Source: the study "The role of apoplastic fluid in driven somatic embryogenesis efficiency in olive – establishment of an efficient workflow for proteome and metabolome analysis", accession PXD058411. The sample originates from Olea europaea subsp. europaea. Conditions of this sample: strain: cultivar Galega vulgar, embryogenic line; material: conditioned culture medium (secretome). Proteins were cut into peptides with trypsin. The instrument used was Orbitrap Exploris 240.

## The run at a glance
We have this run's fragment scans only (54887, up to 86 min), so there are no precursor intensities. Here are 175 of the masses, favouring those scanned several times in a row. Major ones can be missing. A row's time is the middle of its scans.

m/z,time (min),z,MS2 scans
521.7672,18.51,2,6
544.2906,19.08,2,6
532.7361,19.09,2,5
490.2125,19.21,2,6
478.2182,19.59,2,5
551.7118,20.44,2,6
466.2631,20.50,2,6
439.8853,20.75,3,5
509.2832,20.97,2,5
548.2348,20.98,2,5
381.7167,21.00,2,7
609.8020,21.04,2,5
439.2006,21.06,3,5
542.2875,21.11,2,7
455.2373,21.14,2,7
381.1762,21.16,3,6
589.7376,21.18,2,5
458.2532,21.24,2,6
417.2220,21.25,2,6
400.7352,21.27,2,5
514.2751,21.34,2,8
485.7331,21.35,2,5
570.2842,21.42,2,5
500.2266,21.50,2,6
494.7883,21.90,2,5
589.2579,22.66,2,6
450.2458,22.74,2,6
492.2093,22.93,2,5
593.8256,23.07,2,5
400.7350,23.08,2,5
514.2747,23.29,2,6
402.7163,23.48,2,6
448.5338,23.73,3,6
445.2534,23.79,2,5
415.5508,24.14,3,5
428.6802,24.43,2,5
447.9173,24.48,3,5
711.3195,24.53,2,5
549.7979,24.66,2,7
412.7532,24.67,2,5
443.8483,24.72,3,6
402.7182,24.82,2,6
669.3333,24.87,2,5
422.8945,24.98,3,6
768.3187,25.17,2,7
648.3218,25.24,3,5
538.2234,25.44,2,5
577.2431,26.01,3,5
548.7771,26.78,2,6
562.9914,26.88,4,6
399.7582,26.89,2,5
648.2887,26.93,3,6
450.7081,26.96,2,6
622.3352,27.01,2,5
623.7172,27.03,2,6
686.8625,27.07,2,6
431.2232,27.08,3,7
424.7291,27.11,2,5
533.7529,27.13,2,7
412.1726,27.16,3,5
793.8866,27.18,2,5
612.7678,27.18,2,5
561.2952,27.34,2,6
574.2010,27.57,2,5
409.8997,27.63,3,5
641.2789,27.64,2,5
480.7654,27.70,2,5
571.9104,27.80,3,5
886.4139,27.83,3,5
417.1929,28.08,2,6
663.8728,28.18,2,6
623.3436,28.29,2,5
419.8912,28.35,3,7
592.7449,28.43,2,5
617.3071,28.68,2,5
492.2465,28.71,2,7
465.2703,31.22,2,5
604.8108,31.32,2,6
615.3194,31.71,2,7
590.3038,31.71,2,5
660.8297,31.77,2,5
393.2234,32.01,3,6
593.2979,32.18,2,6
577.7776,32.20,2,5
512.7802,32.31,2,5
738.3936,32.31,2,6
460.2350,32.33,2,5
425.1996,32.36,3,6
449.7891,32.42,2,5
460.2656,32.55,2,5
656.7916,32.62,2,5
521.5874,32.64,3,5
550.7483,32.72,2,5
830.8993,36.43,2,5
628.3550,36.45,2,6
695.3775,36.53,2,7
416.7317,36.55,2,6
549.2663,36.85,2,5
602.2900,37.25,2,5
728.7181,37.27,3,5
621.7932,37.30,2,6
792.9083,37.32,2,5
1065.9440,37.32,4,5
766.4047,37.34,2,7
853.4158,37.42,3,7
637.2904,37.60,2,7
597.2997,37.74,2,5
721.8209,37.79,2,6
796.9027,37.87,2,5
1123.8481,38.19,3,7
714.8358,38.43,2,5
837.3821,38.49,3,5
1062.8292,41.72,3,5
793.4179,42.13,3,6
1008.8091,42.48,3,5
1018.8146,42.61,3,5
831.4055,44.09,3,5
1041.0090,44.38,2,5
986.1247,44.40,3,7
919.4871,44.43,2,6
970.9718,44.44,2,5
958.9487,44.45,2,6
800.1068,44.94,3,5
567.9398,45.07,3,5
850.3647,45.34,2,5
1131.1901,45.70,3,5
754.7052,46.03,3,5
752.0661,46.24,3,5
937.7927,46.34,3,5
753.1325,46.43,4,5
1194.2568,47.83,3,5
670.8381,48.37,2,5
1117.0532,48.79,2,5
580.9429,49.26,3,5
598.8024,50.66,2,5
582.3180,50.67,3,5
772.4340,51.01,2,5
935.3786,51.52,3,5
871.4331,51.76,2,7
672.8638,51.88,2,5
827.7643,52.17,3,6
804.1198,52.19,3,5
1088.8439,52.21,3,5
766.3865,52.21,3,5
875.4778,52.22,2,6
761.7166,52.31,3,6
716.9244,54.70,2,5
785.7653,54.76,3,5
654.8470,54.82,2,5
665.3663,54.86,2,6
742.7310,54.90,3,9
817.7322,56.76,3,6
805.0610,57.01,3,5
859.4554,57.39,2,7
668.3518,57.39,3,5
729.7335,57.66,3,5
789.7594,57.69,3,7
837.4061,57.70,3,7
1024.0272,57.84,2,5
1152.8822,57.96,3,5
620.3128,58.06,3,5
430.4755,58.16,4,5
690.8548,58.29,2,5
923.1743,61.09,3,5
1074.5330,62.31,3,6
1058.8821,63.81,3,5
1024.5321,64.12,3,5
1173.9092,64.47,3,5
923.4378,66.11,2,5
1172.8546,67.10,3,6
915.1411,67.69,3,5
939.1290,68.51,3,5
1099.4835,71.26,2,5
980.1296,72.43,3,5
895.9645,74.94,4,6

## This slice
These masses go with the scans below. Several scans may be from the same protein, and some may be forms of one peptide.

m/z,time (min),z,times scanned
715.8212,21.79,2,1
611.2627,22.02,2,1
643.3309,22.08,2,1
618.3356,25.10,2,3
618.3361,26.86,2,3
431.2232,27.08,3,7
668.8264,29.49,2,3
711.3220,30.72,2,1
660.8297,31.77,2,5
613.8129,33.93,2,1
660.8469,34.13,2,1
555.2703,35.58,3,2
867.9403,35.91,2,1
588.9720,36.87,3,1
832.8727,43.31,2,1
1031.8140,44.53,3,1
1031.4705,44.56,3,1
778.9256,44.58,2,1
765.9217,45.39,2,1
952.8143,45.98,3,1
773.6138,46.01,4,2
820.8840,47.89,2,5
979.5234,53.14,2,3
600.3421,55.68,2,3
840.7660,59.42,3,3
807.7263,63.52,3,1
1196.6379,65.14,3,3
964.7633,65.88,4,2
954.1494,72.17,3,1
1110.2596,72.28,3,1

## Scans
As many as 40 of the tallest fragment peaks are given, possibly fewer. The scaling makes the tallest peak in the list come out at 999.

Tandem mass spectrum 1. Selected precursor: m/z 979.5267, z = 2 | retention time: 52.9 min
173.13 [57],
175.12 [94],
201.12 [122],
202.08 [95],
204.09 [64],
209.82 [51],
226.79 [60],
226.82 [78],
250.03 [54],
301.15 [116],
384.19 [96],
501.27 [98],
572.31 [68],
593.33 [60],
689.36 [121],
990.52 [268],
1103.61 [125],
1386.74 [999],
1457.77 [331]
Assignments: 173.13 (a2); 175.12 (y1); 201.12 (b2); 202.08 (internal SN); 301.15 (internal SNV); 384.19 (b4-H2O); 501.27 (b5); 572.31 (b6); 689.36 (y7); 990.52 (y10); 1103.61 (y11); 1386.74 (y13); 1457.77 (y14)
Ranked matches:
1. SLSNVAPWITTVGAGTLDR (85%)
2. something else (15%)
From: Subtilisin-like protease (OLEA9_A107347, A0A8S0TEQ9)

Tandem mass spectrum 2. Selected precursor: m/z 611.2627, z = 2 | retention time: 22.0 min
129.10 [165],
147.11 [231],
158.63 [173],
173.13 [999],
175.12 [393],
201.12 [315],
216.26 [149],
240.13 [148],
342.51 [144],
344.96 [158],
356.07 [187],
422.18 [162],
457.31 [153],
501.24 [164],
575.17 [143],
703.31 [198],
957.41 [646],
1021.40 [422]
Assignments: 173.13 (a2); 175.12 (y1); 201.12 (b2); 240.13 (b3-H2O); 501.24 (y3); 703.31 (y5); 957.41 (y9-CH4SO); 1021.40 (y9)
Ranked matches:
1. SLGGGM(ox)SDYYR (70%)
2. something else (30%)
From: Subtilisin-like protease (OLEA9_A107347, A0A8S0TEQ9), if the peptide is right

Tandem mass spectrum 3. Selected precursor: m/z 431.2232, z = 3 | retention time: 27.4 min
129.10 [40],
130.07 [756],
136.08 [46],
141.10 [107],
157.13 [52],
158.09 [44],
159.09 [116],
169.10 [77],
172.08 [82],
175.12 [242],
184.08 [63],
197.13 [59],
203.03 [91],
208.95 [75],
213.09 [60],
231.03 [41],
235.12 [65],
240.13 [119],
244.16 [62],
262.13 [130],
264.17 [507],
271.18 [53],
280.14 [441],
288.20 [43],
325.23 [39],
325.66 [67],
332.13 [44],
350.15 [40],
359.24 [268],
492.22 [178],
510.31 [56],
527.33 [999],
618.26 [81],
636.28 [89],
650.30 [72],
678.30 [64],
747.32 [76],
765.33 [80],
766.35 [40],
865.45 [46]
Assignments: 141.10 (internal PA-CO); 158.09 (y1-NH3); 159.09 (imm(W)); 169.10 (internal PA); 175.12 (y1); 213.09 (internal PD); 235.12 (internal HP); 240.13 (internal PAA); 262.13 (b3-H2O); 264.17 (y5++); 271.18 (y2-NH3); 280.14 (b3); 288.20 (y2); 350.15 (internal HPD); 359.24 (y3); 492.22 (b5); 510.31 (y5-NH3); 527.33 (y5); 650.30 (a6); 678.30 (b6); 747.32 (b7-H2O); 765.33 (b7)
Ranked matches:
1. AAHPDWSPAAIR (99%)
From: Subtilisin-like protease (OLEA9_A107347, A0A8S0TEQ9)

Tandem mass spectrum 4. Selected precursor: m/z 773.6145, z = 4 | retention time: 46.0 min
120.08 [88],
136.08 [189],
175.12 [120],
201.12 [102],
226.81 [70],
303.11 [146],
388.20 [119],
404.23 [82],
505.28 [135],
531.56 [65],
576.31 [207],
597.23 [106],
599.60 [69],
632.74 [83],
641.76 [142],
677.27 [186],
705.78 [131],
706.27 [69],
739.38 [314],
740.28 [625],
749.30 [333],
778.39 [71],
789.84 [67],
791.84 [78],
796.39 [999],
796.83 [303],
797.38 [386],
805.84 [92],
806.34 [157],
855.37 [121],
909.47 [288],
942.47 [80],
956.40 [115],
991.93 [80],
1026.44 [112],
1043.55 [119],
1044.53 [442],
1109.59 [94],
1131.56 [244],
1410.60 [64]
Assignments: 136.08 (imm(Y)); 175.12 (y1); 201.12 (internal SI); 404.23 (y4); 505.28 (y5); 576.31 (y6); 597.23 (b12-H2O++); 599.60 (b19+++); 632.74 (b13-H2O++); 641.76 (b13++); 677.27 (b14++); 705.78 (b15++); 739.38 (y7); 740.28 (b16-H2O++); 749.30 (b16++); 778.39 (y8-H2O); 796.39 (y8); 796.83 (b17-H2O++); 805.84 (b17++); 806.34 (b17++ isotope); 855.37 (b18++); 909.47 (y9); 956.40 (b20++); 991.93 (b21++); 1026.44 (b22-H2O++); 1109.59 (y11)
Ranked matches:
1. DDDGHGTHTSSTAAGSIVSDASLLGYATGTAR (99%)
From: Subtilisin-like protease (OLEA9_A107347, A0A8S0TEQ9)

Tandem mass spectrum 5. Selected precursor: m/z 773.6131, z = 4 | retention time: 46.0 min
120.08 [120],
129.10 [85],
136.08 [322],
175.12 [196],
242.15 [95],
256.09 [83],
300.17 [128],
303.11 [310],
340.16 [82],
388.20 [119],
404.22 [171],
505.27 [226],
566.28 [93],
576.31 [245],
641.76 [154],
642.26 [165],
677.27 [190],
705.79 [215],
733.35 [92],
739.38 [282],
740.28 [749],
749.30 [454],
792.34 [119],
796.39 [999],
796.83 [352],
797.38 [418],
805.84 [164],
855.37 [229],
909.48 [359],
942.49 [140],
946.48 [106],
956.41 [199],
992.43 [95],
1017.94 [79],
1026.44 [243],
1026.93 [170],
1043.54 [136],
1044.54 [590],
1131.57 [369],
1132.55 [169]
The same precursor as scan 4 and at about the same time. The peaks in common include scan 4's b20++, y1, y4, y5, y6, y7, y8 and y9.
Assignments: 136.08 (imm(Y)); 175.12 (y1); 340.16 (internal THT); 404.22 (y4); 505.27 (y5); 576.31 (y6); 641.76 (b13++); 642.26 (b13++ isotope); 677.27 (b14++); 705.79 (b15++); 739.38 (y7); 740.28 (b16-H2O++); 749.30 (b16++); 796.39 (y8); 796.83 (b17-H2O++); 805.84 (b17++); 855.37 (b18++); 909.48 (y9); 956.41 (b20++); 1026.44 (b22-H2O++)
Ranked matches:
1. DDDGHGTHTSSTAAGSIVSDASLLGYATGTAR (90%)
From: Subtilisin-like protease (OLEA9_A107347, A0A8S0TEQ9)

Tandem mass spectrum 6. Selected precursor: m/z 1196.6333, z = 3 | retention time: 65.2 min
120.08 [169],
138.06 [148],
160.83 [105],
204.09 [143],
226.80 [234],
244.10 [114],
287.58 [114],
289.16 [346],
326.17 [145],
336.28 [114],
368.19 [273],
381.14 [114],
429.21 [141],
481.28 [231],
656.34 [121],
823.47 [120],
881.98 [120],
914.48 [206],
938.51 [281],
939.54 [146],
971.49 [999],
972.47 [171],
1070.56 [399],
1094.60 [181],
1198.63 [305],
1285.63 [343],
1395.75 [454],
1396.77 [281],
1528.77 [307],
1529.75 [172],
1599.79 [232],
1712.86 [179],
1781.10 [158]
Assignments: 289.16 (y2); 326.17 (internal PEV); 368.19 (internal PGVN); 481.28 (internal PGVNI); 881.98 (b17++); 914.48 (y9); 938.51 (b18++); 971.49 (y10); 1070.56 (y11); 1198.63 (y13); 1285.63 (y14); 1395.75 (b13); 1528.77 (y16); 1599.79 (y17); 1712.86 (y18)
Ranked matches:
1. SITPEVLKPDMIAPGVNILAGWSGAVGPTGLAADNR (90%)
From: Subtilisin-like protease (OLEA9_A107347, A0A8S0TEQ9)

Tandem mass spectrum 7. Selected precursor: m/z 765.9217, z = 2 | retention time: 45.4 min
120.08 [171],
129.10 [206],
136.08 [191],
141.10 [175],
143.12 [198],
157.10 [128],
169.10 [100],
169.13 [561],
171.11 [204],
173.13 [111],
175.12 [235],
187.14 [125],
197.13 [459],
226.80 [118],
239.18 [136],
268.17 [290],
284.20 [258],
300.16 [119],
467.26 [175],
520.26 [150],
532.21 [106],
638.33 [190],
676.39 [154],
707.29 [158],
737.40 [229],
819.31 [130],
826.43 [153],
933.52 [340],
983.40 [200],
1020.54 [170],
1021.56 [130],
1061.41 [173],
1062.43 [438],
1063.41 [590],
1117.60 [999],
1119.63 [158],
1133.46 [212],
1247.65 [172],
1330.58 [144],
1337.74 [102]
Assignments: 120.08 (imm(F)); 143.12 (a2); 171.11 (b2); 175.12 (y1); 284.20 (b3); 300.16 (internal GIE); 467.26 (y9++); 638.33 (y6); 737.40 (y7); 933.52 (y9); 1020.54 (y10); 1117.60 (y11)
Ranked matches:
1. LGIEPSPVVAAFSSR picked at isotope +1 (99%)
From: Subtilisin-like protease (OLEA9_A107347, A0A8S0TEQ9)

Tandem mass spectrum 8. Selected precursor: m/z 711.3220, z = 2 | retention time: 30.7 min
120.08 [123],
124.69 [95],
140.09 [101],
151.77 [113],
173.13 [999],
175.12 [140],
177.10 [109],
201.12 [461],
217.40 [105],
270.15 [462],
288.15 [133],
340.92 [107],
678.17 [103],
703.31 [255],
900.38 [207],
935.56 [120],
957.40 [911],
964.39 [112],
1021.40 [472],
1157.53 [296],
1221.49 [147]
Assignments: 173.13 (a2); 175.12 (y1); 201.12 (b2); 270.15 (b3-H2O); 288.15 (b3); 703.31 (y5); 900.38 (y8-CH4SO); 964.39 (y8); 1021.40 (y9)
Ranked matches:
1. SLSLGGGM(ox)SDYYR (99%)
From: Subtilisin-like protease (OLEA9_A107347, A0A8S0TEQ9)

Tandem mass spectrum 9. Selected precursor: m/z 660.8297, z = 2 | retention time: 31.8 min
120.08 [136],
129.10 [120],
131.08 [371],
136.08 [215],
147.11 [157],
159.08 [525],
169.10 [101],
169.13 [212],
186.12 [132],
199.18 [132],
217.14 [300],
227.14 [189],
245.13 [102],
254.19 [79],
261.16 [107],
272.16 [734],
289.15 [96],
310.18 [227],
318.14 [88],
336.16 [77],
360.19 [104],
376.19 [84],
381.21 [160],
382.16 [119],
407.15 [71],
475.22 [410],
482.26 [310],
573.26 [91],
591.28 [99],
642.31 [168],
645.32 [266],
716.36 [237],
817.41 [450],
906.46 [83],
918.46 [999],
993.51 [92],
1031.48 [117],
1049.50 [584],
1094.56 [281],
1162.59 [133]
Assignments: 129.10 (y1-H2O); 131.08 (a2); 136.08 (imm(Y)); 147.11 (y1); 159.08 (b2); 217.14 (internal LM-CO); 245.13 (internal LM); 272.16 (b3); 310.18 (y2); 318.14 (internal TAY-H2O); 336.16 (internal TAY); 381.21 (y3); 482.26 (y4); 645.32 (y5); 716.36 (y6); 817.41 (y7); 918.46 (y8); 1031.48 (y9-H2O); 1049.50 (y9); 1162.59 (y10)
Ranked matches:
1. SALMTTAYTAYK (99%)
From: Subtilisin-like protease (OLEA9_A107347, A0A8S0TEQ9)

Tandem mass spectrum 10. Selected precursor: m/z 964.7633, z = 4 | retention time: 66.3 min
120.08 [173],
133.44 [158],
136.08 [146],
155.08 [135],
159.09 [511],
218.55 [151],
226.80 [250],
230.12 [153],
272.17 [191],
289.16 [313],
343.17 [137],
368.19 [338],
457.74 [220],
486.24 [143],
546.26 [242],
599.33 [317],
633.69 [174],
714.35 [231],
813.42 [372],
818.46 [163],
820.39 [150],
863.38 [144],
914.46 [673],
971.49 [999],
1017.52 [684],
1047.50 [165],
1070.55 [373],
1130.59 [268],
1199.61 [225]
Relative to scan 6, the neutral mass is about 268.15 Da heavier. Shared peaks include that scan's y2, y9, y10 and y11.
Assignments: 155.08 (b2); 159.09 (imm(W)); 289.16 (y2); 368.19 (internal PGVN); 457.74 (y9++); 486.24 (y10++); 546.26 (y5); 914.46 (y9); 971.49 (y10); 1070.55 (y11)
Ranked matches:
1. GPNSITPEVLKPDMIAPGVNILAGWSGAVGPTGLAADNR (60%)
2. something else (40%)
From: Subtilisin-like protease (OLEA9_A107347, A0A8S0TEQ9), if the peptide is right

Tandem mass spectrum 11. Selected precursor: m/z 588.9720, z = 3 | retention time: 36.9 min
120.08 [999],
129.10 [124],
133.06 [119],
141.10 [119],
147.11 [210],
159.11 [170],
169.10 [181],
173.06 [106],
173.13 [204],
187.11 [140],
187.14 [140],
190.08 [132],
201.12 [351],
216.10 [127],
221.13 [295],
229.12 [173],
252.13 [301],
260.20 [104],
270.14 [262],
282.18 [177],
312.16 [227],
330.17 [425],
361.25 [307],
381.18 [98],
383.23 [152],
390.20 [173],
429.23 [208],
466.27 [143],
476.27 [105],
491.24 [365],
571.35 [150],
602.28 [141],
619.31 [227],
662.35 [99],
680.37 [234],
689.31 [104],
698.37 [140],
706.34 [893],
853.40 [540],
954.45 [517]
Assignments: 120.08 (imm(F)); 129.10 (y1-H2O); 141.10 (internal PA-CO); 147.11 (y1); 159.11 (internal SV-CO); 169.10 (internal PA); 173.13 (a2); 187.11 (internal SV); 201.12 (b2); 216.10 (internal SQ); 229.12 (internal VE); 252.13 (internal PAT-H2O); 270.14 (internal PAT); 282.18 (b3-H2O); 383.23 (internal PATL); 390.20 (y3); 429.23 (b4); 491.24 (y4); 602.28 (y5-NH3); 619.31 (y5); 680.37 (b7-H2O); 689.31 (y6-NH3); 698.37 (b7); 706.34 (y6); 853.40 (y7); 954.45 (y8)
Ranked matches:
1. ISVEPATLTFSQTNEK (98%)
From: Subtilisin-like protease (OLEA9_A107347, A0A8S0TEQ9)

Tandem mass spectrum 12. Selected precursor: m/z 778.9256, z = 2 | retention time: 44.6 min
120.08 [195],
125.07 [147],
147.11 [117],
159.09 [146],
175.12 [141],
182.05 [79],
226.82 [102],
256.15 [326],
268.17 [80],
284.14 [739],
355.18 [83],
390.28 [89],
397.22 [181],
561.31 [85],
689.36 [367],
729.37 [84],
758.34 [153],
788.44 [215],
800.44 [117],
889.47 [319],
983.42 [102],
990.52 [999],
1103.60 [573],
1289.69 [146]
Against scan 1, the neutral mass is about 401.20 Da lighter. Recurring here: scan 1's y1, y7, y10 and y11.
Assignments: 159.09 (imm(W)); 175.12 (y1); 256.15 (internal PW-CO); 268.17 (b3); 284.14 (internal PW); 561.31 (y5); 689.36 (y7); 788.44 (y8); 889.47 (y9); 990.52 (y10); 1103.60 (y11); 1289.69 (y12)
Ranked matches:
1. VAPWITTVGAGTLDR (95%)
From: Subtilisin-like protease (OLEA9_A107347, A0A8S0TEQ9)

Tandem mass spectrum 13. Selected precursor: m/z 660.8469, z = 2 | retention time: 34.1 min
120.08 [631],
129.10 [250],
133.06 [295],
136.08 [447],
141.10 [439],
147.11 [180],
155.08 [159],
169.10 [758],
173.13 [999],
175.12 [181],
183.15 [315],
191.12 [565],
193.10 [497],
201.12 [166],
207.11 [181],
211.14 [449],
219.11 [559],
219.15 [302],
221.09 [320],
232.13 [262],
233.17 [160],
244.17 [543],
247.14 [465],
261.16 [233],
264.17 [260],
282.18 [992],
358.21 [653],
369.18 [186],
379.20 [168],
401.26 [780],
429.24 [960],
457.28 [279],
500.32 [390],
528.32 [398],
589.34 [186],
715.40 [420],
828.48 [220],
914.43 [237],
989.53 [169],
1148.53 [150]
Assignments: 129.10 (y1-H2O); 136.08 (imm(Y)); 147.11 (y1); 193.10 (a2); 221.09 (b2); 715.40 (y7); 828.48 (y8)
Ranked matches:
1. GYEAALGPVDVTK picked at isotope +1 (75%)
2. something else (25%)
From: Subtilisin-like protease (OLEA9_A107347, A0A8S0TEQ9), if the peptide is right

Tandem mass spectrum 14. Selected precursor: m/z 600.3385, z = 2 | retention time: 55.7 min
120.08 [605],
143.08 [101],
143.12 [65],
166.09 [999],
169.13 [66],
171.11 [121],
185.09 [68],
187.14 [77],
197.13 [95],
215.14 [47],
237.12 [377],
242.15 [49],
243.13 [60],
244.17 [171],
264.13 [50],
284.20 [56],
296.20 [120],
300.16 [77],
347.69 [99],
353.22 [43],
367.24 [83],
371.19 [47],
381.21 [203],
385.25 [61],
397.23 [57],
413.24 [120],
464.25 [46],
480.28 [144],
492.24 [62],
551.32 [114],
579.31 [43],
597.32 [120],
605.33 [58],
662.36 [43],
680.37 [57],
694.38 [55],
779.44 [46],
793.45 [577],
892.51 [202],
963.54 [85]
Assignments: 120.08 (imm(F)); 143.08 (internal AA); 143.12 (a2); 166.09 (y1); 169.13 (internal PV-CO); 171.11 (b2); 185.09 (internal PS); 197.13 (internal PV); 215.14 (internal IE-CO); 237.12 (y2); 242.15 (internal VAA); 243.13 (internal IE); 284.20 (b3); 296.20 (internal PVV); 300.16 (internal GIE); 367.24 (internal PVVA); 381.21 (internal PSPV); 385.25 (a4); 413.24 (b4); 551.32 (internal PSPVVA); 579.31 (b6-H2O); 597.32 (b6); 694.38 (b7); 793.45 (b8); 892.51 (b9); 963.54 (b10)
Ranked matches:
1. LGIEPSPVVAAF (99%)
From: Subtilisin-like protease (OLEA9_A107347, A0A8S0TEQ9)

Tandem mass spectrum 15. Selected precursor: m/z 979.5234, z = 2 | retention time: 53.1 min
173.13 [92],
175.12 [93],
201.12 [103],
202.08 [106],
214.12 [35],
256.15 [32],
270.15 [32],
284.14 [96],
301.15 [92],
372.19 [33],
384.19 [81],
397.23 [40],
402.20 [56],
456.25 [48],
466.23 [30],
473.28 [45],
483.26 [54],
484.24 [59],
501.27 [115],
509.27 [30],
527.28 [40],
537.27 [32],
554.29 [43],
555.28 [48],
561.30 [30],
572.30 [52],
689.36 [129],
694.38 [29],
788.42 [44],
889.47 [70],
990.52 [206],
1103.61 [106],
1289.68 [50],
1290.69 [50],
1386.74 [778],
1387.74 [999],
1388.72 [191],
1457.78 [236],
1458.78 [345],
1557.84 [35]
The same precursor as scan 1 and at about the same time. Shared peaks include scan 1's b5, b6, y1, y7, y10, y11, y13 and y14.
Assignments: 173.13 (a2); 175.12 (y1); 201.12 (b2); 202.08 (internal SN); 214.12 (internal NV); 270.15 (b3-H2O); 284.14 (internal PW); 301.15 (internal SNV); 372.19 (internal SNVA); 384.19 (b4-H2O); 397.23 (internal PWI); 402.20 (b4); 483.26 (b5-H2O); 484.24 (b5-NH3); 501.27 (b5); 554.29 (b6-H2O); 555.28 (b6-NH3); 561.30 (y5); 572.30 (b6); 689.36 (y7); 788.42 (y8); 889.47 (y9); 990.52 (y10); 1103.61 (y11); 1289.68 (y12); 1290.69 (y12 isotope); 1386.74 (y13); 1387.74 (y13 isotope); 1457.78 (y14); 1458.78 (y14 isotope)
Ranked matches:
1. SLSNVAPWITTVGAGTLDR (95%)
From: Subtilisin-like protease (OLEA9_A107347, A0A8S0TEQ9)

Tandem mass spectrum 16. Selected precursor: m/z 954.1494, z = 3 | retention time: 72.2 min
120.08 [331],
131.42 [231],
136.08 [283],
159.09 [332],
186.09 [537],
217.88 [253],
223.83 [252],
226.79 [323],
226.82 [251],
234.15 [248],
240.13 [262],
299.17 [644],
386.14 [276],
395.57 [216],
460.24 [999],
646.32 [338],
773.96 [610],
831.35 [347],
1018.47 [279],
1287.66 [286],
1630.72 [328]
Assignments: 120.08 (imm(F)); 159.09 (imm(W)); 186.09 (b2); 234.15 (y2); 299.17 (b3); 460.24 (y4); 646.32 (y5); 1287.66 (y12)
Ranked matches:
1. ANLFPESDSVSEVVVGVLDTGVWPESK (90%)
From: Subtilisin-like protease (OLEA9_A107347, A0A8S0TEQ9)

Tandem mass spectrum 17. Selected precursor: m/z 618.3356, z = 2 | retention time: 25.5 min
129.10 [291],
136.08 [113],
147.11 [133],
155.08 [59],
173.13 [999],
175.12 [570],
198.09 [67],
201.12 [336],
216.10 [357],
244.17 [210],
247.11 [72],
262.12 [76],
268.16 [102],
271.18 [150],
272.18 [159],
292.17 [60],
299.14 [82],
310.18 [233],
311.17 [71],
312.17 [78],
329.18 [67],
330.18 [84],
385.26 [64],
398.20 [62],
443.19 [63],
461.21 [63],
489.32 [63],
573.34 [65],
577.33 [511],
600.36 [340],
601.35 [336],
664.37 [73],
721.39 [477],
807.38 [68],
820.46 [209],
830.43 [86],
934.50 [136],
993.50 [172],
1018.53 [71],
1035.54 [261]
Assignments: 129.10 (y1-H2O); 136.08 (imm(Y)); 147.11 (y1); 155.08 (internal PG); 173.13 (a2); 198.09 (internal TN-H2O); 201.12 (b2); 216.10 (internal TN); 268.16 (internal PGI); 292.17 (y2-H2O); 299.14 (internal GSPG); 310.18 (y2); 398.20 (b4-H2O); 577.33 (y5); 664.37 (y6); 721.39 (y7); 820.46 (y8); 934.50 (y9); 1035.54 (y10)
Ranked matches:
1. TVTNVGSPGIYK (99%)
From: Subtilisin-like protease (OLEA9_A107347, A0A8S0TEQ9)

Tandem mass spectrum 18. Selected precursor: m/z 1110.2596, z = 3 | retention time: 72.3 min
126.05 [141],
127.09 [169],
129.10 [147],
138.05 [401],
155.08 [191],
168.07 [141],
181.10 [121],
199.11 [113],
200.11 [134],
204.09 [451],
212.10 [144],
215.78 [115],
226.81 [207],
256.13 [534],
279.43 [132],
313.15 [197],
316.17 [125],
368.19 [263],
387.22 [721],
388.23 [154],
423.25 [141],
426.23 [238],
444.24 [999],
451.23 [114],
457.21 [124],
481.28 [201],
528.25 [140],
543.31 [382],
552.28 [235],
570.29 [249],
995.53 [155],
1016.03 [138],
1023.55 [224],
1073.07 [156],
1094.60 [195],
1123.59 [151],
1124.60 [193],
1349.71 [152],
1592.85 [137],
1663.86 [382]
Assignments: 127.09 (a2); 155.08 (b2); 181.10 (internal TP-H2O); 199.11 (internal TP); 212.10 (internal PN); 256.13 (internal GPT); 316.17 (internal MIA); 368.19 (internal PGVN); 387.22 (y4); 426.23 (y5-H2O); 444.24 (y5); 451.23 (b5-H2O); 481.28 (internal PGVNI); 528.25 (internal PDMIA); 543.31 (y6); 552.28 (b6-H2O); 570.29 (b6); 1016.03 (b20++); 1349.71 (b27-NH3++); 1592.85 (b15); 1663.86 (b16)
Ranked matches:
1. GPNSITPEVLKPDMIAPGVNILAGWSGAVGPTGL (60%)
2. something else (40%)
From: Subtilisin-like protease (OLEA9_A107347, A0A8S0TEQ9), if the peptide is right

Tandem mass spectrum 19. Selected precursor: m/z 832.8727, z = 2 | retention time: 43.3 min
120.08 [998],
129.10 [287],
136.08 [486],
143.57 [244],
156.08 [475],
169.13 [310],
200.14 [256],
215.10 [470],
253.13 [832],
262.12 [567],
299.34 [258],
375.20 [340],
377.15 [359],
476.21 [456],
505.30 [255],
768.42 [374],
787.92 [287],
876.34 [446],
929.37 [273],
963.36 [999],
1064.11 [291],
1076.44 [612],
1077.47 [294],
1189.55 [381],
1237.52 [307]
Assignments: 120.08 (imm(F)); 156.08 (y1); 215.10 (b2); 253.13 (y2); 262.12 (internal FN); 375.20 (internal FNI); 377.15 (internal DFN); 476.21 (b4); 876.34 (y8); 963.36 (y9); 1076.44 (y10)
Ranked matches:
1. VDFNIISGTSMSC(cam)PH (99%)
From: Subtilisin-like protease (OLEA9_A107347, A0A8S0TEQ9)

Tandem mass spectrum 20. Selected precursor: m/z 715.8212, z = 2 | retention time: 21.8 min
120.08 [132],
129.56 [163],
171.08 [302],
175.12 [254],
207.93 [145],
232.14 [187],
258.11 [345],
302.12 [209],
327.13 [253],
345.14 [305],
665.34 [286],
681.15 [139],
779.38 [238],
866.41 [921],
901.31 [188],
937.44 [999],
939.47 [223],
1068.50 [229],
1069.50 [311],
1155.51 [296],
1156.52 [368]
Assignments: 120.08 (imm(F)); 175.12 (y1); 232.14 (y2); 258.11 (b3-H2O); 345.14 (b4-H2O); 665.34 (y6); 779.38 (y7); 866.41 (y8); 937.44 (y9); 1068.50 (y10); 1155.51 (y11); 1156.52 (y11 isotope)
Ranked matches:
1. SSTSMASNTNAFGR (99%)
From: Subtilisin-like protease (OLEA9_A107347, A0A8S0TEQ9)

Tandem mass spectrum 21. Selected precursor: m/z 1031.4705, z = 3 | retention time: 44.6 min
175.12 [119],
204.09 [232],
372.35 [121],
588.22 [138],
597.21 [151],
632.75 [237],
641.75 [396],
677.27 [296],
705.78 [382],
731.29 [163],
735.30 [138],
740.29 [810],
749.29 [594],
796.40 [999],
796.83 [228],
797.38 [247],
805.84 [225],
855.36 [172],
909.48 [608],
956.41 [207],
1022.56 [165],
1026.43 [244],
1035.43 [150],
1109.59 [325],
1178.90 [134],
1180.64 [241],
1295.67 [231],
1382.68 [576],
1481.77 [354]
Assignments: 175.12 (y1); 632.75 (b13-H2O++); 641.75 (b13++); 677.27 (b14++); 705.78 (b15++); 740.29 (b16-H2O++); 749.29 (b16++); 796.40 (y8); 796.83 (b17-H2O++); 805.84 (b17++); 855.36 (b18++); 909.48 (y9); 956.41 (b20++); 1022.56 (y10); 1026.43 (b22-H2O++); 1035.43 (b22++); 1109.59 (y11); 1180.64 (y12); 1295.67 (y13); 1382.68 (y14); 1481.77 (y15)
Ranked matches:
1. DDDGHGTHTSSTAAGSIVSDASLLGYATGTAR picked at isotope +1 (90%)
From: Subtilisin-like protease (OLEA9_A107347, A0A8S0TEQ9)

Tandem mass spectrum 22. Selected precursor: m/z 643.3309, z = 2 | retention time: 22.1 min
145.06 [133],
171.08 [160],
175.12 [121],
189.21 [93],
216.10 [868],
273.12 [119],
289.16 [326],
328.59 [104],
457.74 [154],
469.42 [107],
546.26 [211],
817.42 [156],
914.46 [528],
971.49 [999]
Relative to scan 6, the neutral mass is about 2302.23 Da lighter. Shared peaks include scan 6's y2, y9 and y10.
Assignments: 145.06 (b2); 175.12 (y1); 216.10 (b3); 289.16 (y2); 457.74 (y9++); 546.26 (y5); 817.42 (y8); 914.46 (y9); 971.49 (y10)
Ranked matches:
1. SGAVGPTGLAADNR (99%)
From: Subtilisin-like protease (OLEA9_A107347, A0A8S0TEQ9)

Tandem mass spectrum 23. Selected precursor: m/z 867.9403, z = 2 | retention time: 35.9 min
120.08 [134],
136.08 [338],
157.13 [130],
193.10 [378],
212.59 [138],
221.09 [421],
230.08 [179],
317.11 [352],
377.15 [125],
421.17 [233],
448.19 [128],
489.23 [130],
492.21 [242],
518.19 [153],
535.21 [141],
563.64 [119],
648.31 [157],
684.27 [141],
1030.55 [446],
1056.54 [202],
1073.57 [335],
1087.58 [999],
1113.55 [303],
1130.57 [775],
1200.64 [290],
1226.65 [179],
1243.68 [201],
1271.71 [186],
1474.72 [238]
Assignments: none
Ranked matches: no reliable match

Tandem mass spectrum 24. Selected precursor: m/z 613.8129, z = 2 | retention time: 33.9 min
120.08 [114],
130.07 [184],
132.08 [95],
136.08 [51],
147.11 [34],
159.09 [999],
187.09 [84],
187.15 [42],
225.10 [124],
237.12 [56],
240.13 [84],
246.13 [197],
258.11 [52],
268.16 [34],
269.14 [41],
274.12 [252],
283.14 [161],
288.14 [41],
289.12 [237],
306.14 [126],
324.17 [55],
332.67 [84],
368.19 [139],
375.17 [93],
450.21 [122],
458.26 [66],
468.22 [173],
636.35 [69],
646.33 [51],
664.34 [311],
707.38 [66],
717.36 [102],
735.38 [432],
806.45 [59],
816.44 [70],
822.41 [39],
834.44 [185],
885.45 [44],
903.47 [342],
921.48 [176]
Assignments: 159.09 (imm(W)); 225.10 (b2); 268.16 (internal PVA); 274.12 (internal SW); 283.14 (b6++); 288.14 (y2-H2O); 306.14 (y2); 324.17 (b3); 332.67 (b7++); 368.19 (b8++); 375.17 (y3-H2O); 450.21 (b5-H2O); 468.22 (b5); 636.35 (a7); 646.33 (b7-H2O); 664.34 (b7); 707.38 (a8); 717.36 (b8-H2O); 735.38 (b8); 806.45 (a9); 816.44 (b9-H2O); 834.44 (b9); 885.45 (y9-H2O); 921.48 (b10)
Ranked matches:
1. HSVGSPVAVSWT (99%)
From: Subtilisin-like protease (OLEA9_A107347, A0A8S0TEQ9)

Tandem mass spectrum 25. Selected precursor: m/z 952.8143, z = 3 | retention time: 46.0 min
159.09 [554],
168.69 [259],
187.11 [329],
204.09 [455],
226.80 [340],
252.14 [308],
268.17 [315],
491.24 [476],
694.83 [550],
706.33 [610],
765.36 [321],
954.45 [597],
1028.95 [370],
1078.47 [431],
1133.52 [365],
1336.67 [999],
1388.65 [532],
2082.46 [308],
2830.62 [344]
Assignments: 187.11 (b2); 268.17 (b3-H2O); 491.24 (y4); 706.33 (y6); 954.45 (y8); 1336.67 (y12)
Ranked matches:
1. VSVSTTSESVNISVEPATLTFSQTNEK picked at isotope +1 (60%)
2. something else (40%)
From: Subtilisin-like protease (OLEA9_A107347, A0A8S0TEQ9), if the peptide is right

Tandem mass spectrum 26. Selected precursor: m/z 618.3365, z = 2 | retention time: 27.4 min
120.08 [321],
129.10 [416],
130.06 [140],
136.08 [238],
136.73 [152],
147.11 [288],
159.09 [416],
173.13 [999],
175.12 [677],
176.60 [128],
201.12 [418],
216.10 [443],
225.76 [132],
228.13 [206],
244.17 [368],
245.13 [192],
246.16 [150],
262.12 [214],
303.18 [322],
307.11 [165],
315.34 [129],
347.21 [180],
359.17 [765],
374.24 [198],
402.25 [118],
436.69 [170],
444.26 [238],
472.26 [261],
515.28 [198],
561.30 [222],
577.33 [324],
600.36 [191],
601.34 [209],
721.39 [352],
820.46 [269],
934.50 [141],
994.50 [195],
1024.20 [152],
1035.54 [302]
The same precursor as scan 17, but 2 min later. Recurring here: that scan's b2, y1, y5, y7, y8, y9 and y10.
Assignments: 129.10 (y1-H2O); 136.08 (imm(Y)); 147.11 (y1); 173.13 (a2); 201.12 (b2); 515.28 (b5); 577.33 (y5); 721.39 (y7); 820.46 (y8); 934.50 (y9); 1035.54 (y10)
Ranked matches:
1. TVTNVGSPGIYK (99%)
From: Subtilisin-like protease (OLEA9_A107347, A0A8S0TEQ9)

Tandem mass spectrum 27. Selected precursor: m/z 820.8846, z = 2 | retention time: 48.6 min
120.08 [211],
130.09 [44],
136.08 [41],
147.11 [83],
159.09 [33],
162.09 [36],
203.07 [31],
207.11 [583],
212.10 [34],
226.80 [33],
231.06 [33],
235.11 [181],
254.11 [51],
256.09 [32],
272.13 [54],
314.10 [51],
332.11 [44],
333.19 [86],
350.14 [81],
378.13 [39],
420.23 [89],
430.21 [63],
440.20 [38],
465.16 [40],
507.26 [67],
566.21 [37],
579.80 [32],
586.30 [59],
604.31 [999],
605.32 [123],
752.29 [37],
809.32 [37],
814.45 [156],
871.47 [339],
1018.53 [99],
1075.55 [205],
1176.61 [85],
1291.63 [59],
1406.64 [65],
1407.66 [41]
Assignments: 120.08 (imm(F)); 130.09 (y1-NH3); 147.11 (y1); 159.09 (imm(W)); 203.07 (internal DD-CO); 207.11 (a2); 231.06 (internal DD); 235.11 (b2); 254.11 (internal PSS-H2O); 272.13 (internal PSS); 314.10 (internal DDT-H2O); 332.11 (internal DDT); 333.19 (y2); 350.14 (b3); 378.13 (internal FDD); 420.23 (y3); 465.16 (b4); 507.26 (y4); 566.21 (b5); 579.80 (y11-H2O++); 586.30 (y5-H2O); 604.31 (y5); 752.29 (b7-H2O); 814.45 (y7); 871.47 (y8); 1018.53 (y9); 1075.55 (y10); 1176.61 (y11); 1291.63 (y12)
Ranked matches:
1. SFDDTGFGPIPSSWK (99%)
From: Subtilisin-like protease (OLEA9_A107347, A0A8S0TEQ9)

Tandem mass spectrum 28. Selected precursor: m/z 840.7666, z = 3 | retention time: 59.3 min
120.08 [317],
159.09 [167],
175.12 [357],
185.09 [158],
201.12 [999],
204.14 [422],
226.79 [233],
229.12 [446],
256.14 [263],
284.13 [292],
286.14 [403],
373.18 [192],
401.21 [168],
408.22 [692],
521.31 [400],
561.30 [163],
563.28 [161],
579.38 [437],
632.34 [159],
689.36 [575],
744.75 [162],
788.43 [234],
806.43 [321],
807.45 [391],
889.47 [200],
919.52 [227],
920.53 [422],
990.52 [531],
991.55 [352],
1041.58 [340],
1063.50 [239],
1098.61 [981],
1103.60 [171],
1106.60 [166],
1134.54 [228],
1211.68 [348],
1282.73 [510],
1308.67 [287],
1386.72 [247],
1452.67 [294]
Compared with scan 1, the neutral mass is about 562.24 Da heavier. The peaks in common include scan 1's y1, y7, y10, y11 and y13. Moved by the same mass: scan 1's b5 to 1063.50 (b11 here), b6 to 1134.54 (b12 here).
Assignments: 159.09 (imm(W)); 175.12 (y1); 561.30 (y5); 632.34 (y6); 689.36 (y7); 788.43 (y8); 889.47 (y9); 990.52 (y10); 1063.50 (b11); 1103.60 (y11); 1134.54 (b12); 1386.72 (y13)
Ranked matches:
1. AGPSSYSLSNVAPWITTVGAGTLDR (90%)
From: Subtilisin-like protease (OLEA9_A107347, A0A8S0TEQ9)

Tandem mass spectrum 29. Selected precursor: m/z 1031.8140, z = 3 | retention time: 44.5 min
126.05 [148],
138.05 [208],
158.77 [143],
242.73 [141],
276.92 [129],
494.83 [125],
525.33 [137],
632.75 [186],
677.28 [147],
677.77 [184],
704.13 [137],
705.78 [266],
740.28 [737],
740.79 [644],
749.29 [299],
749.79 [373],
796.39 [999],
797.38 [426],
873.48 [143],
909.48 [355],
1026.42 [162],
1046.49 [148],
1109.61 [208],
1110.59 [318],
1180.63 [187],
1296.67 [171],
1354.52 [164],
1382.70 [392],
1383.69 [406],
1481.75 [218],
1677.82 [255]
Assignments: 632.75 (b13-H2O++); 677.28 (b14++); 705.78 (b15++); 740.28 (b16-H2O++); 749.29 (b16++); 749.79 (b16++ isotope); 796.39 (y8); 909.48 (y9); 1026.42 (b22-H2O++); 1109.61 (y11); 1180.63 (y12); 1382.70 (y14); 1481.75 (y15)
Ranked matches:
1. DDDGHGTHTSSTAAGSIVSDASLLGYATGTAR picked at isotope +2 (90%)
From: Subtilisin-like protease (OLEA9_A107347, A0A8S0TEQ9)

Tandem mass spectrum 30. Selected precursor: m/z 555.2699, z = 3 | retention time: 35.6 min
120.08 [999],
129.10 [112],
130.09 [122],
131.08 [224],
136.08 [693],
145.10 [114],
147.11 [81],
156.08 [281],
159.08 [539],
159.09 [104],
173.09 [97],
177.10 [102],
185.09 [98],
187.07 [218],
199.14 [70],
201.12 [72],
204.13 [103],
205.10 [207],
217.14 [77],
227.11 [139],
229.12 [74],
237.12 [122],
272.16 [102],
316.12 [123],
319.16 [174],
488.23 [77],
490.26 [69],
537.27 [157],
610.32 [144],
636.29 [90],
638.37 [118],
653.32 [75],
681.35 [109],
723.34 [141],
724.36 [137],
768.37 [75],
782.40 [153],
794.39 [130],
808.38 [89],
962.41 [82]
Against scan 9, the neutral mass is about 343.14 Da heavier. Shared peaks include that scan's b2, b3 and y1. Moved by the same mass: scan 9's y2 to 653.32 (y5 here), y3 to 724.36 (y6 here).
Assignments: 129.10 (y1-H2O); 130.09 (y1-NH3); 131.08 (a2); 136.08 (imm(Y)); 147.11 (y1); 159.08 (b2); 204.13 (y2); 237.12 (y4-NH3++); 272.16 (b3); 319.16 (y3); 490.26 (y4); 653.32 (y5); 724.36 (y6); 808.38 (y7-NH3)
Ranked matches:
1. SALMTTAYTAYK(carb)DGK (85%)
2. something else (15%)
From: Subtilisin-like protease (OLEA9_A107347, A0A8S0TEQ9)

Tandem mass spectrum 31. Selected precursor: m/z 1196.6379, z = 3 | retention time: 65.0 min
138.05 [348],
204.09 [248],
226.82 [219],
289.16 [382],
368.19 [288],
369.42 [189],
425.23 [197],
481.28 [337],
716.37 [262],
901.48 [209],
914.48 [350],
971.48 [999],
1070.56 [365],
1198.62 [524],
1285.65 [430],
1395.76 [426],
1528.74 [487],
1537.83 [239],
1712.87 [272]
The same precursor as scan 6 and at about the same time. Recurring here: scan 6's y2, y9, y10, y11, y13, y14, y16 and y18.
Assignments: 289.16 (y2); 368.19 (internal PGVN); 481.28 (internal PGVNI); 716.37 (y7); 914.48 (y9); 971.48 (y10); 1070.56 (y11); 1198.62 (y13); 1285.65 (y14); 1395.76 (b13); 1528.74 (y16); 1712.87 (y18)
Ranked matches:
1. SITPEVLKPDMIAPGVNILAGWSGAVGPTGLAADNR (90%)
From: Subtilisin-like protease (OLEA9_A107347, A0A8S0TEQ9)

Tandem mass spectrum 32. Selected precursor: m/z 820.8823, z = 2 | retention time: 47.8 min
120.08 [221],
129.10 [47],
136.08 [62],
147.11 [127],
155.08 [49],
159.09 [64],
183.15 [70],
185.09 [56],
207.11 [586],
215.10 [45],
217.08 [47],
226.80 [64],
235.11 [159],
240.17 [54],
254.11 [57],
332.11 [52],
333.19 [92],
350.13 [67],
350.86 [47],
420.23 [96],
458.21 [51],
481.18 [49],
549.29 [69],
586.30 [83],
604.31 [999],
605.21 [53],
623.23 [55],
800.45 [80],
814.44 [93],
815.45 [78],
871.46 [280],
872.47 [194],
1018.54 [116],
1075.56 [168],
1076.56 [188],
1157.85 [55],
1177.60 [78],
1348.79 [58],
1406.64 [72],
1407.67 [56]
The same precursor as scan 27. The peaks in common include that scan's y1, y2, y3, y5, y7, y8, y9 and y10.
Assignments: 120.08 (imm(F)); 129.10 (y1-H2O); 147.11 (y1); 155.08 (internal GP); 159.09 (imm(W)); 185.09 (internal PS); 207.11 (a2); 217.08 (internal DT); 235.11 (b2); 333.19 (y2); 350.13 (b3); 420.23 (y3); 458.21 (internal PSSW); 586.30 (y5-H2O); 604.31 (y5); 623.23 (b6); 814.44 (y7); 871.46 (y8); 1018.54 (y9); 1075.56 (y10); 1076.56 (y10 isotope); 1406.64 (y13)
Ranked matches:
1. SFDDTGFGPIPSSWK (99%)
From: Subtilisin-like protease (OLEA9_A107347, A0A8S0TEQ9)

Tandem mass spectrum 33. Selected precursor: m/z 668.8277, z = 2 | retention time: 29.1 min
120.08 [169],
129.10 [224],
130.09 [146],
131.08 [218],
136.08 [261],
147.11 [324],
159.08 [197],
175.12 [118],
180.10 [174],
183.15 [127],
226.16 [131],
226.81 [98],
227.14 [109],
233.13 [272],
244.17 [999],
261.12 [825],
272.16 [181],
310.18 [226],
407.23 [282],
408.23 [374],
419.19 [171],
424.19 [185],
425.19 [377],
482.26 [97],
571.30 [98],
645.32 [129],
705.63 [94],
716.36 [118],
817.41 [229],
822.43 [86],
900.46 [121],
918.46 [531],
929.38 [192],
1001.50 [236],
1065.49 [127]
Compared with scan 9, this peptide measures about 16.00 Da heavier. The peaks in common include scan 9's b3, y1, y2, y4, y5, y6, y7 and y8. Shifted by that mass: that scan's y9 to 1065.49.
Assignments: 129.10 (y1-H2O); 130.09 (y1-NH3); 131.08 (a2); 136.08 (imm(Y)); 147.11 (y1); 159.08 (b2); 244.17 (a3); 272.16 (b3); 310.18 (y2); 419.19 (b4); 482.26 (y4); 645.32 (y5); 716.36 (y6); 817.41 (y7); 918.46 (y8); 1065.49 (y9)
Ranked matches:
1. SALM(ox)TTAYTAYK (99%)
From: Subtilisin-like protease (OLEA9_A107347, A0A8S0TEQ9)

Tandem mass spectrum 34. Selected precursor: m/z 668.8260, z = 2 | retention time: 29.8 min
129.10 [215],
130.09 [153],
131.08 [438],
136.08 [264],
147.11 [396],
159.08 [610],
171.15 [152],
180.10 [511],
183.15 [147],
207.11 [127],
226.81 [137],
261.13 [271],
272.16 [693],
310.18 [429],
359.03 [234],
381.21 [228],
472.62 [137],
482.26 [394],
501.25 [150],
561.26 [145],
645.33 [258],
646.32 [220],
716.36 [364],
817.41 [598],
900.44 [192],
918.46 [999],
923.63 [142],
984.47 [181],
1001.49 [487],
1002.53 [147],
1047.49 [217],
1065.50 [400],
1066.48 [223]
Same precursor as scan 33. The peaks in common include that scan's y1, y2, y4, y5, y6, y7, y8 and y9.
Assignments: 129.10 (y1-H2O); 130.09 (y1-NH3); 131.08 (a2); 136.08 (imm(Y)); 147.11 (y1); 159.08 (b2); 261.13 (internal LM(ox)); 272.16 (b3); 310.18 (y2); 381.21 (y3); 482.26 (y4); 645.33 (y5); 716.36 (y6); 817.41 (y7); 900.44 (y8-H2O); 918.46 (y8); 1047.49 (y9-H2O); 1065.50 (y9)
Ranked matches:
1. SALM(ox)TTAYTAYK (99%)
From: Subtilisin-like protease (OLEA9_A107347, A0A8S0TEQ9)

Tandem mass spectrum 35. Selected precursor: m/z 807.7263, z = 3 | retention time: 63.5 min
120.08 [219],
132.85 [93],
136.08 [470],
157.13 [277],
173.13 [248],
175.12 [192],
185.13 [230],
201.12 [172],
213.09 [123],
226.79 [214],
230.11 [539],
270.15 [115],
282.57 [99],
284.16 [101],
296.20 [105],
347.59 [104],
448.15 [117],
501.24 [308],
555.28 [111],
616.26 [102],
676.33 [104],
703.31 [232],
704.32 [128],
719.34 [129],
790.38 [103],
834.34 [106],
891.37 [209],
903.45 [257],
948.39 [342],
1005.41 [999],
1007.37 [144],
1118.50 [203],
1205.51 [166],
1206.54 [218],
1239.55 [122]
Assignments: 136.08 (imm(Y)); 157.13 (a2); 173.13 (internal LS-CO); 175.12 (y1); 185.13 (b2); 201.12 (internal LS); 501.24 (y3); 616.26 (y4); 676.33 (b6); 703.31 (y5); 790.38 (b7); 834.34 (y6); 891.37 (y7); 903.45 (b8); 948.39 (y8); 1005.41 (y9); 1118.50 (y10); 1205.51 (y11)
Ranked matches:
1. AIYDNVNILSLSLGGGMSDYYR (99%)
From: Subtilisin-like protease (OLEA9_A107347, A0A8S0TEQ9)

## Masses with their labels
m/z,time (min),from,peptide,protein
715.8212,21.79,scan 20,SSTSMASNTNAFGR,Subtilisin-like protease (A0A8S0TEQ9)
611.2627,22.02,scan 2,SLGGGM(ox)SDYYR (uncertain),"Subtilisin-like protease (A0A8S0TEQ9), if the peptide is right"
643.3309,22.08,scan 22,SGAVGPTGLAADNR,Subtilisin-like protease (A0A8S0TEQ9)
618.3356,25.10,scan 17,TVTNVGSPGIYK,Subtilisin-like protease (A0A8S0TEQ9)
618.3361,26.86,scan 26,TVTNVGSPGIYK,Subtilisin-like protease (A0A8S0TEQ9)
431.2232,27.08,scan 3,AAHPDWSPAAIR,Subtilisin-like protease (A0A8S0TEQ9)
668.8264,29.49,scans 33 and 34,SALM(ox)TTAYTAYK,Subtilisin-like protease (A0A8S0TEQ9)
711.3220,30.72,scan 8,SLSLGGGM(ox)SDYYR,Subtilisin-like protease (A0A8S0TEQ9)
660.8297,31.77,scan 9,SALMTTAYTAYK,Subtilisin-like protease (A0A8S0TEQ9)
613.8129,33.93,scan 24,HSVGSPVAVSWT,Subtilisin-like protease (A0A8S0TEQ9)
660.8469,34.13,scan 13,GYEAALGPVDVTK picked at isotope +1 (uncertain),"Subtilisin-like protease (A0A8S0TEQ9), if the peptide is right"
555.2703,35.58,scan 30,SALMTTAYTAYK(carb)DGK,Subtilisin-like protease (A0A8S0TEQ9)
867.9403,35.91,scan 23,no label,-
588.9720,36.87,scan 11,ISVEPATLTFSQTNEK,Subtilisin-like protease (A0A8S0TEQ9)
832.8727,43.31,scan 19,VDFNIISGTSMSC(cam)PH,Subtilisin-like protease (A0A8S0TEQ9)
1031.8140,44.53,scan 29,DDDGHGTHTSSTAAGSIVSDASLLGYATGTAR picked at isotope +2,Subtilisin-like protease (A0A8S0TEQ9)
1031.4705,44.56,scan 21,DDDGHGTHTSSTAAGSIVSDASLLGYATGTAR picked at isotope +1,Subtilisin-like protease (A0A8S0TEQ9)
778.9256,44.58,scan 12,VAPWITTVGAGTLDR,Subtilisin-like protease (A0A8S0TEQ9)
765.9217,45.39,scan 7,LGIEPSPVVAAFSSR picked at isotope +1,Subtilisin-like protease (A0A8S0TEQ9)
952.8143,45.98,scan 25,VSVSTTSESVNISVEPATLTFSQTNEK picked at isotope +1 (uncertain),"Subtilisin-like protease (A0A8S0TEQ9), if the peptide is right"
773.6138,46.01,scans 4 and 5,DDDGHGTHTSSTAAGSIVSDASLLGYATGTAR,Subtilisin-like protease (A0A8S0TEQ9)
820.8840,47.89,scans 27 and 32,SFDDTGFGPIPSSWK,Subtilisin-like protease (A0A8S0TEQ9)
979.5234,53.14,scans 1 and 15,SLSNVAPWITTVGAGTLDR,Subtilisin-like protease (A0A8S0TEQ9)
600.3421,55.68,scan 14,LGIEPSPVVAAF,Subtilisin-like protease (A0A8S0TEQ9)
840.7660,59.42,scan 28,AGPSSYSLSNVAPWITTVGAGTLDR,Subtilisin-like protease (A0A8S0TEQ9)
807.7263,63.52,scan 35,AIYDNVNILSLSLGGGMSDYYR,Subtilisin-like protease (A0A8S0TEQ9)
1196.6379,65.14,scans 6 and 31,SITPEVLKPDMIAPGVNILAGWSGAVGPTGLAADNR,Subtilisin-like protease (A0A8S0TEQ9)
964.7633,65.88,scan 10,GPNSITPEVLKPDMIAPGVNILAGWSGAVGPTGLAADNR (uncertain),"Subtilisin-like protease (A0A8S0TEQ9), if the peptide is right"
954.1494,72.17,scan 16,ANLFPESDSVSEVVVGVLDTGVWPESK,Subtilisin-like protease (A0A8S0TEQ9)
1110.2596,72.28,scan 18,GPNSITPEVLKPDMIAPGVNILAGWSGAVGPTGL (uncertain),"Subtilisin-like protease (A0A8S0TEQ9), if the peptide is right"

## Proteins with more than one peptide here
- Scans 1, 3, 4, 5, 6, 7, 8, 9, 11, 12, 14, 15, 16, 17, 19, 20, 21, 22, 24, 26, 27, 28, 29, 30, 31, 32, 33, 34 and 35: 20 peptides of Subtilisin-like protease (OLEA9_A107347, A0A8S0TEQ9). These scans cover residues 127-168, 214-245, 276-297, 321-345, 484-498, 502-537, 539-553, 563-589, 688-699, 711-726, 734-747 and 755-766 of its 766 residues. Scans 2, 10, 13, 18 and 25 may belong here too.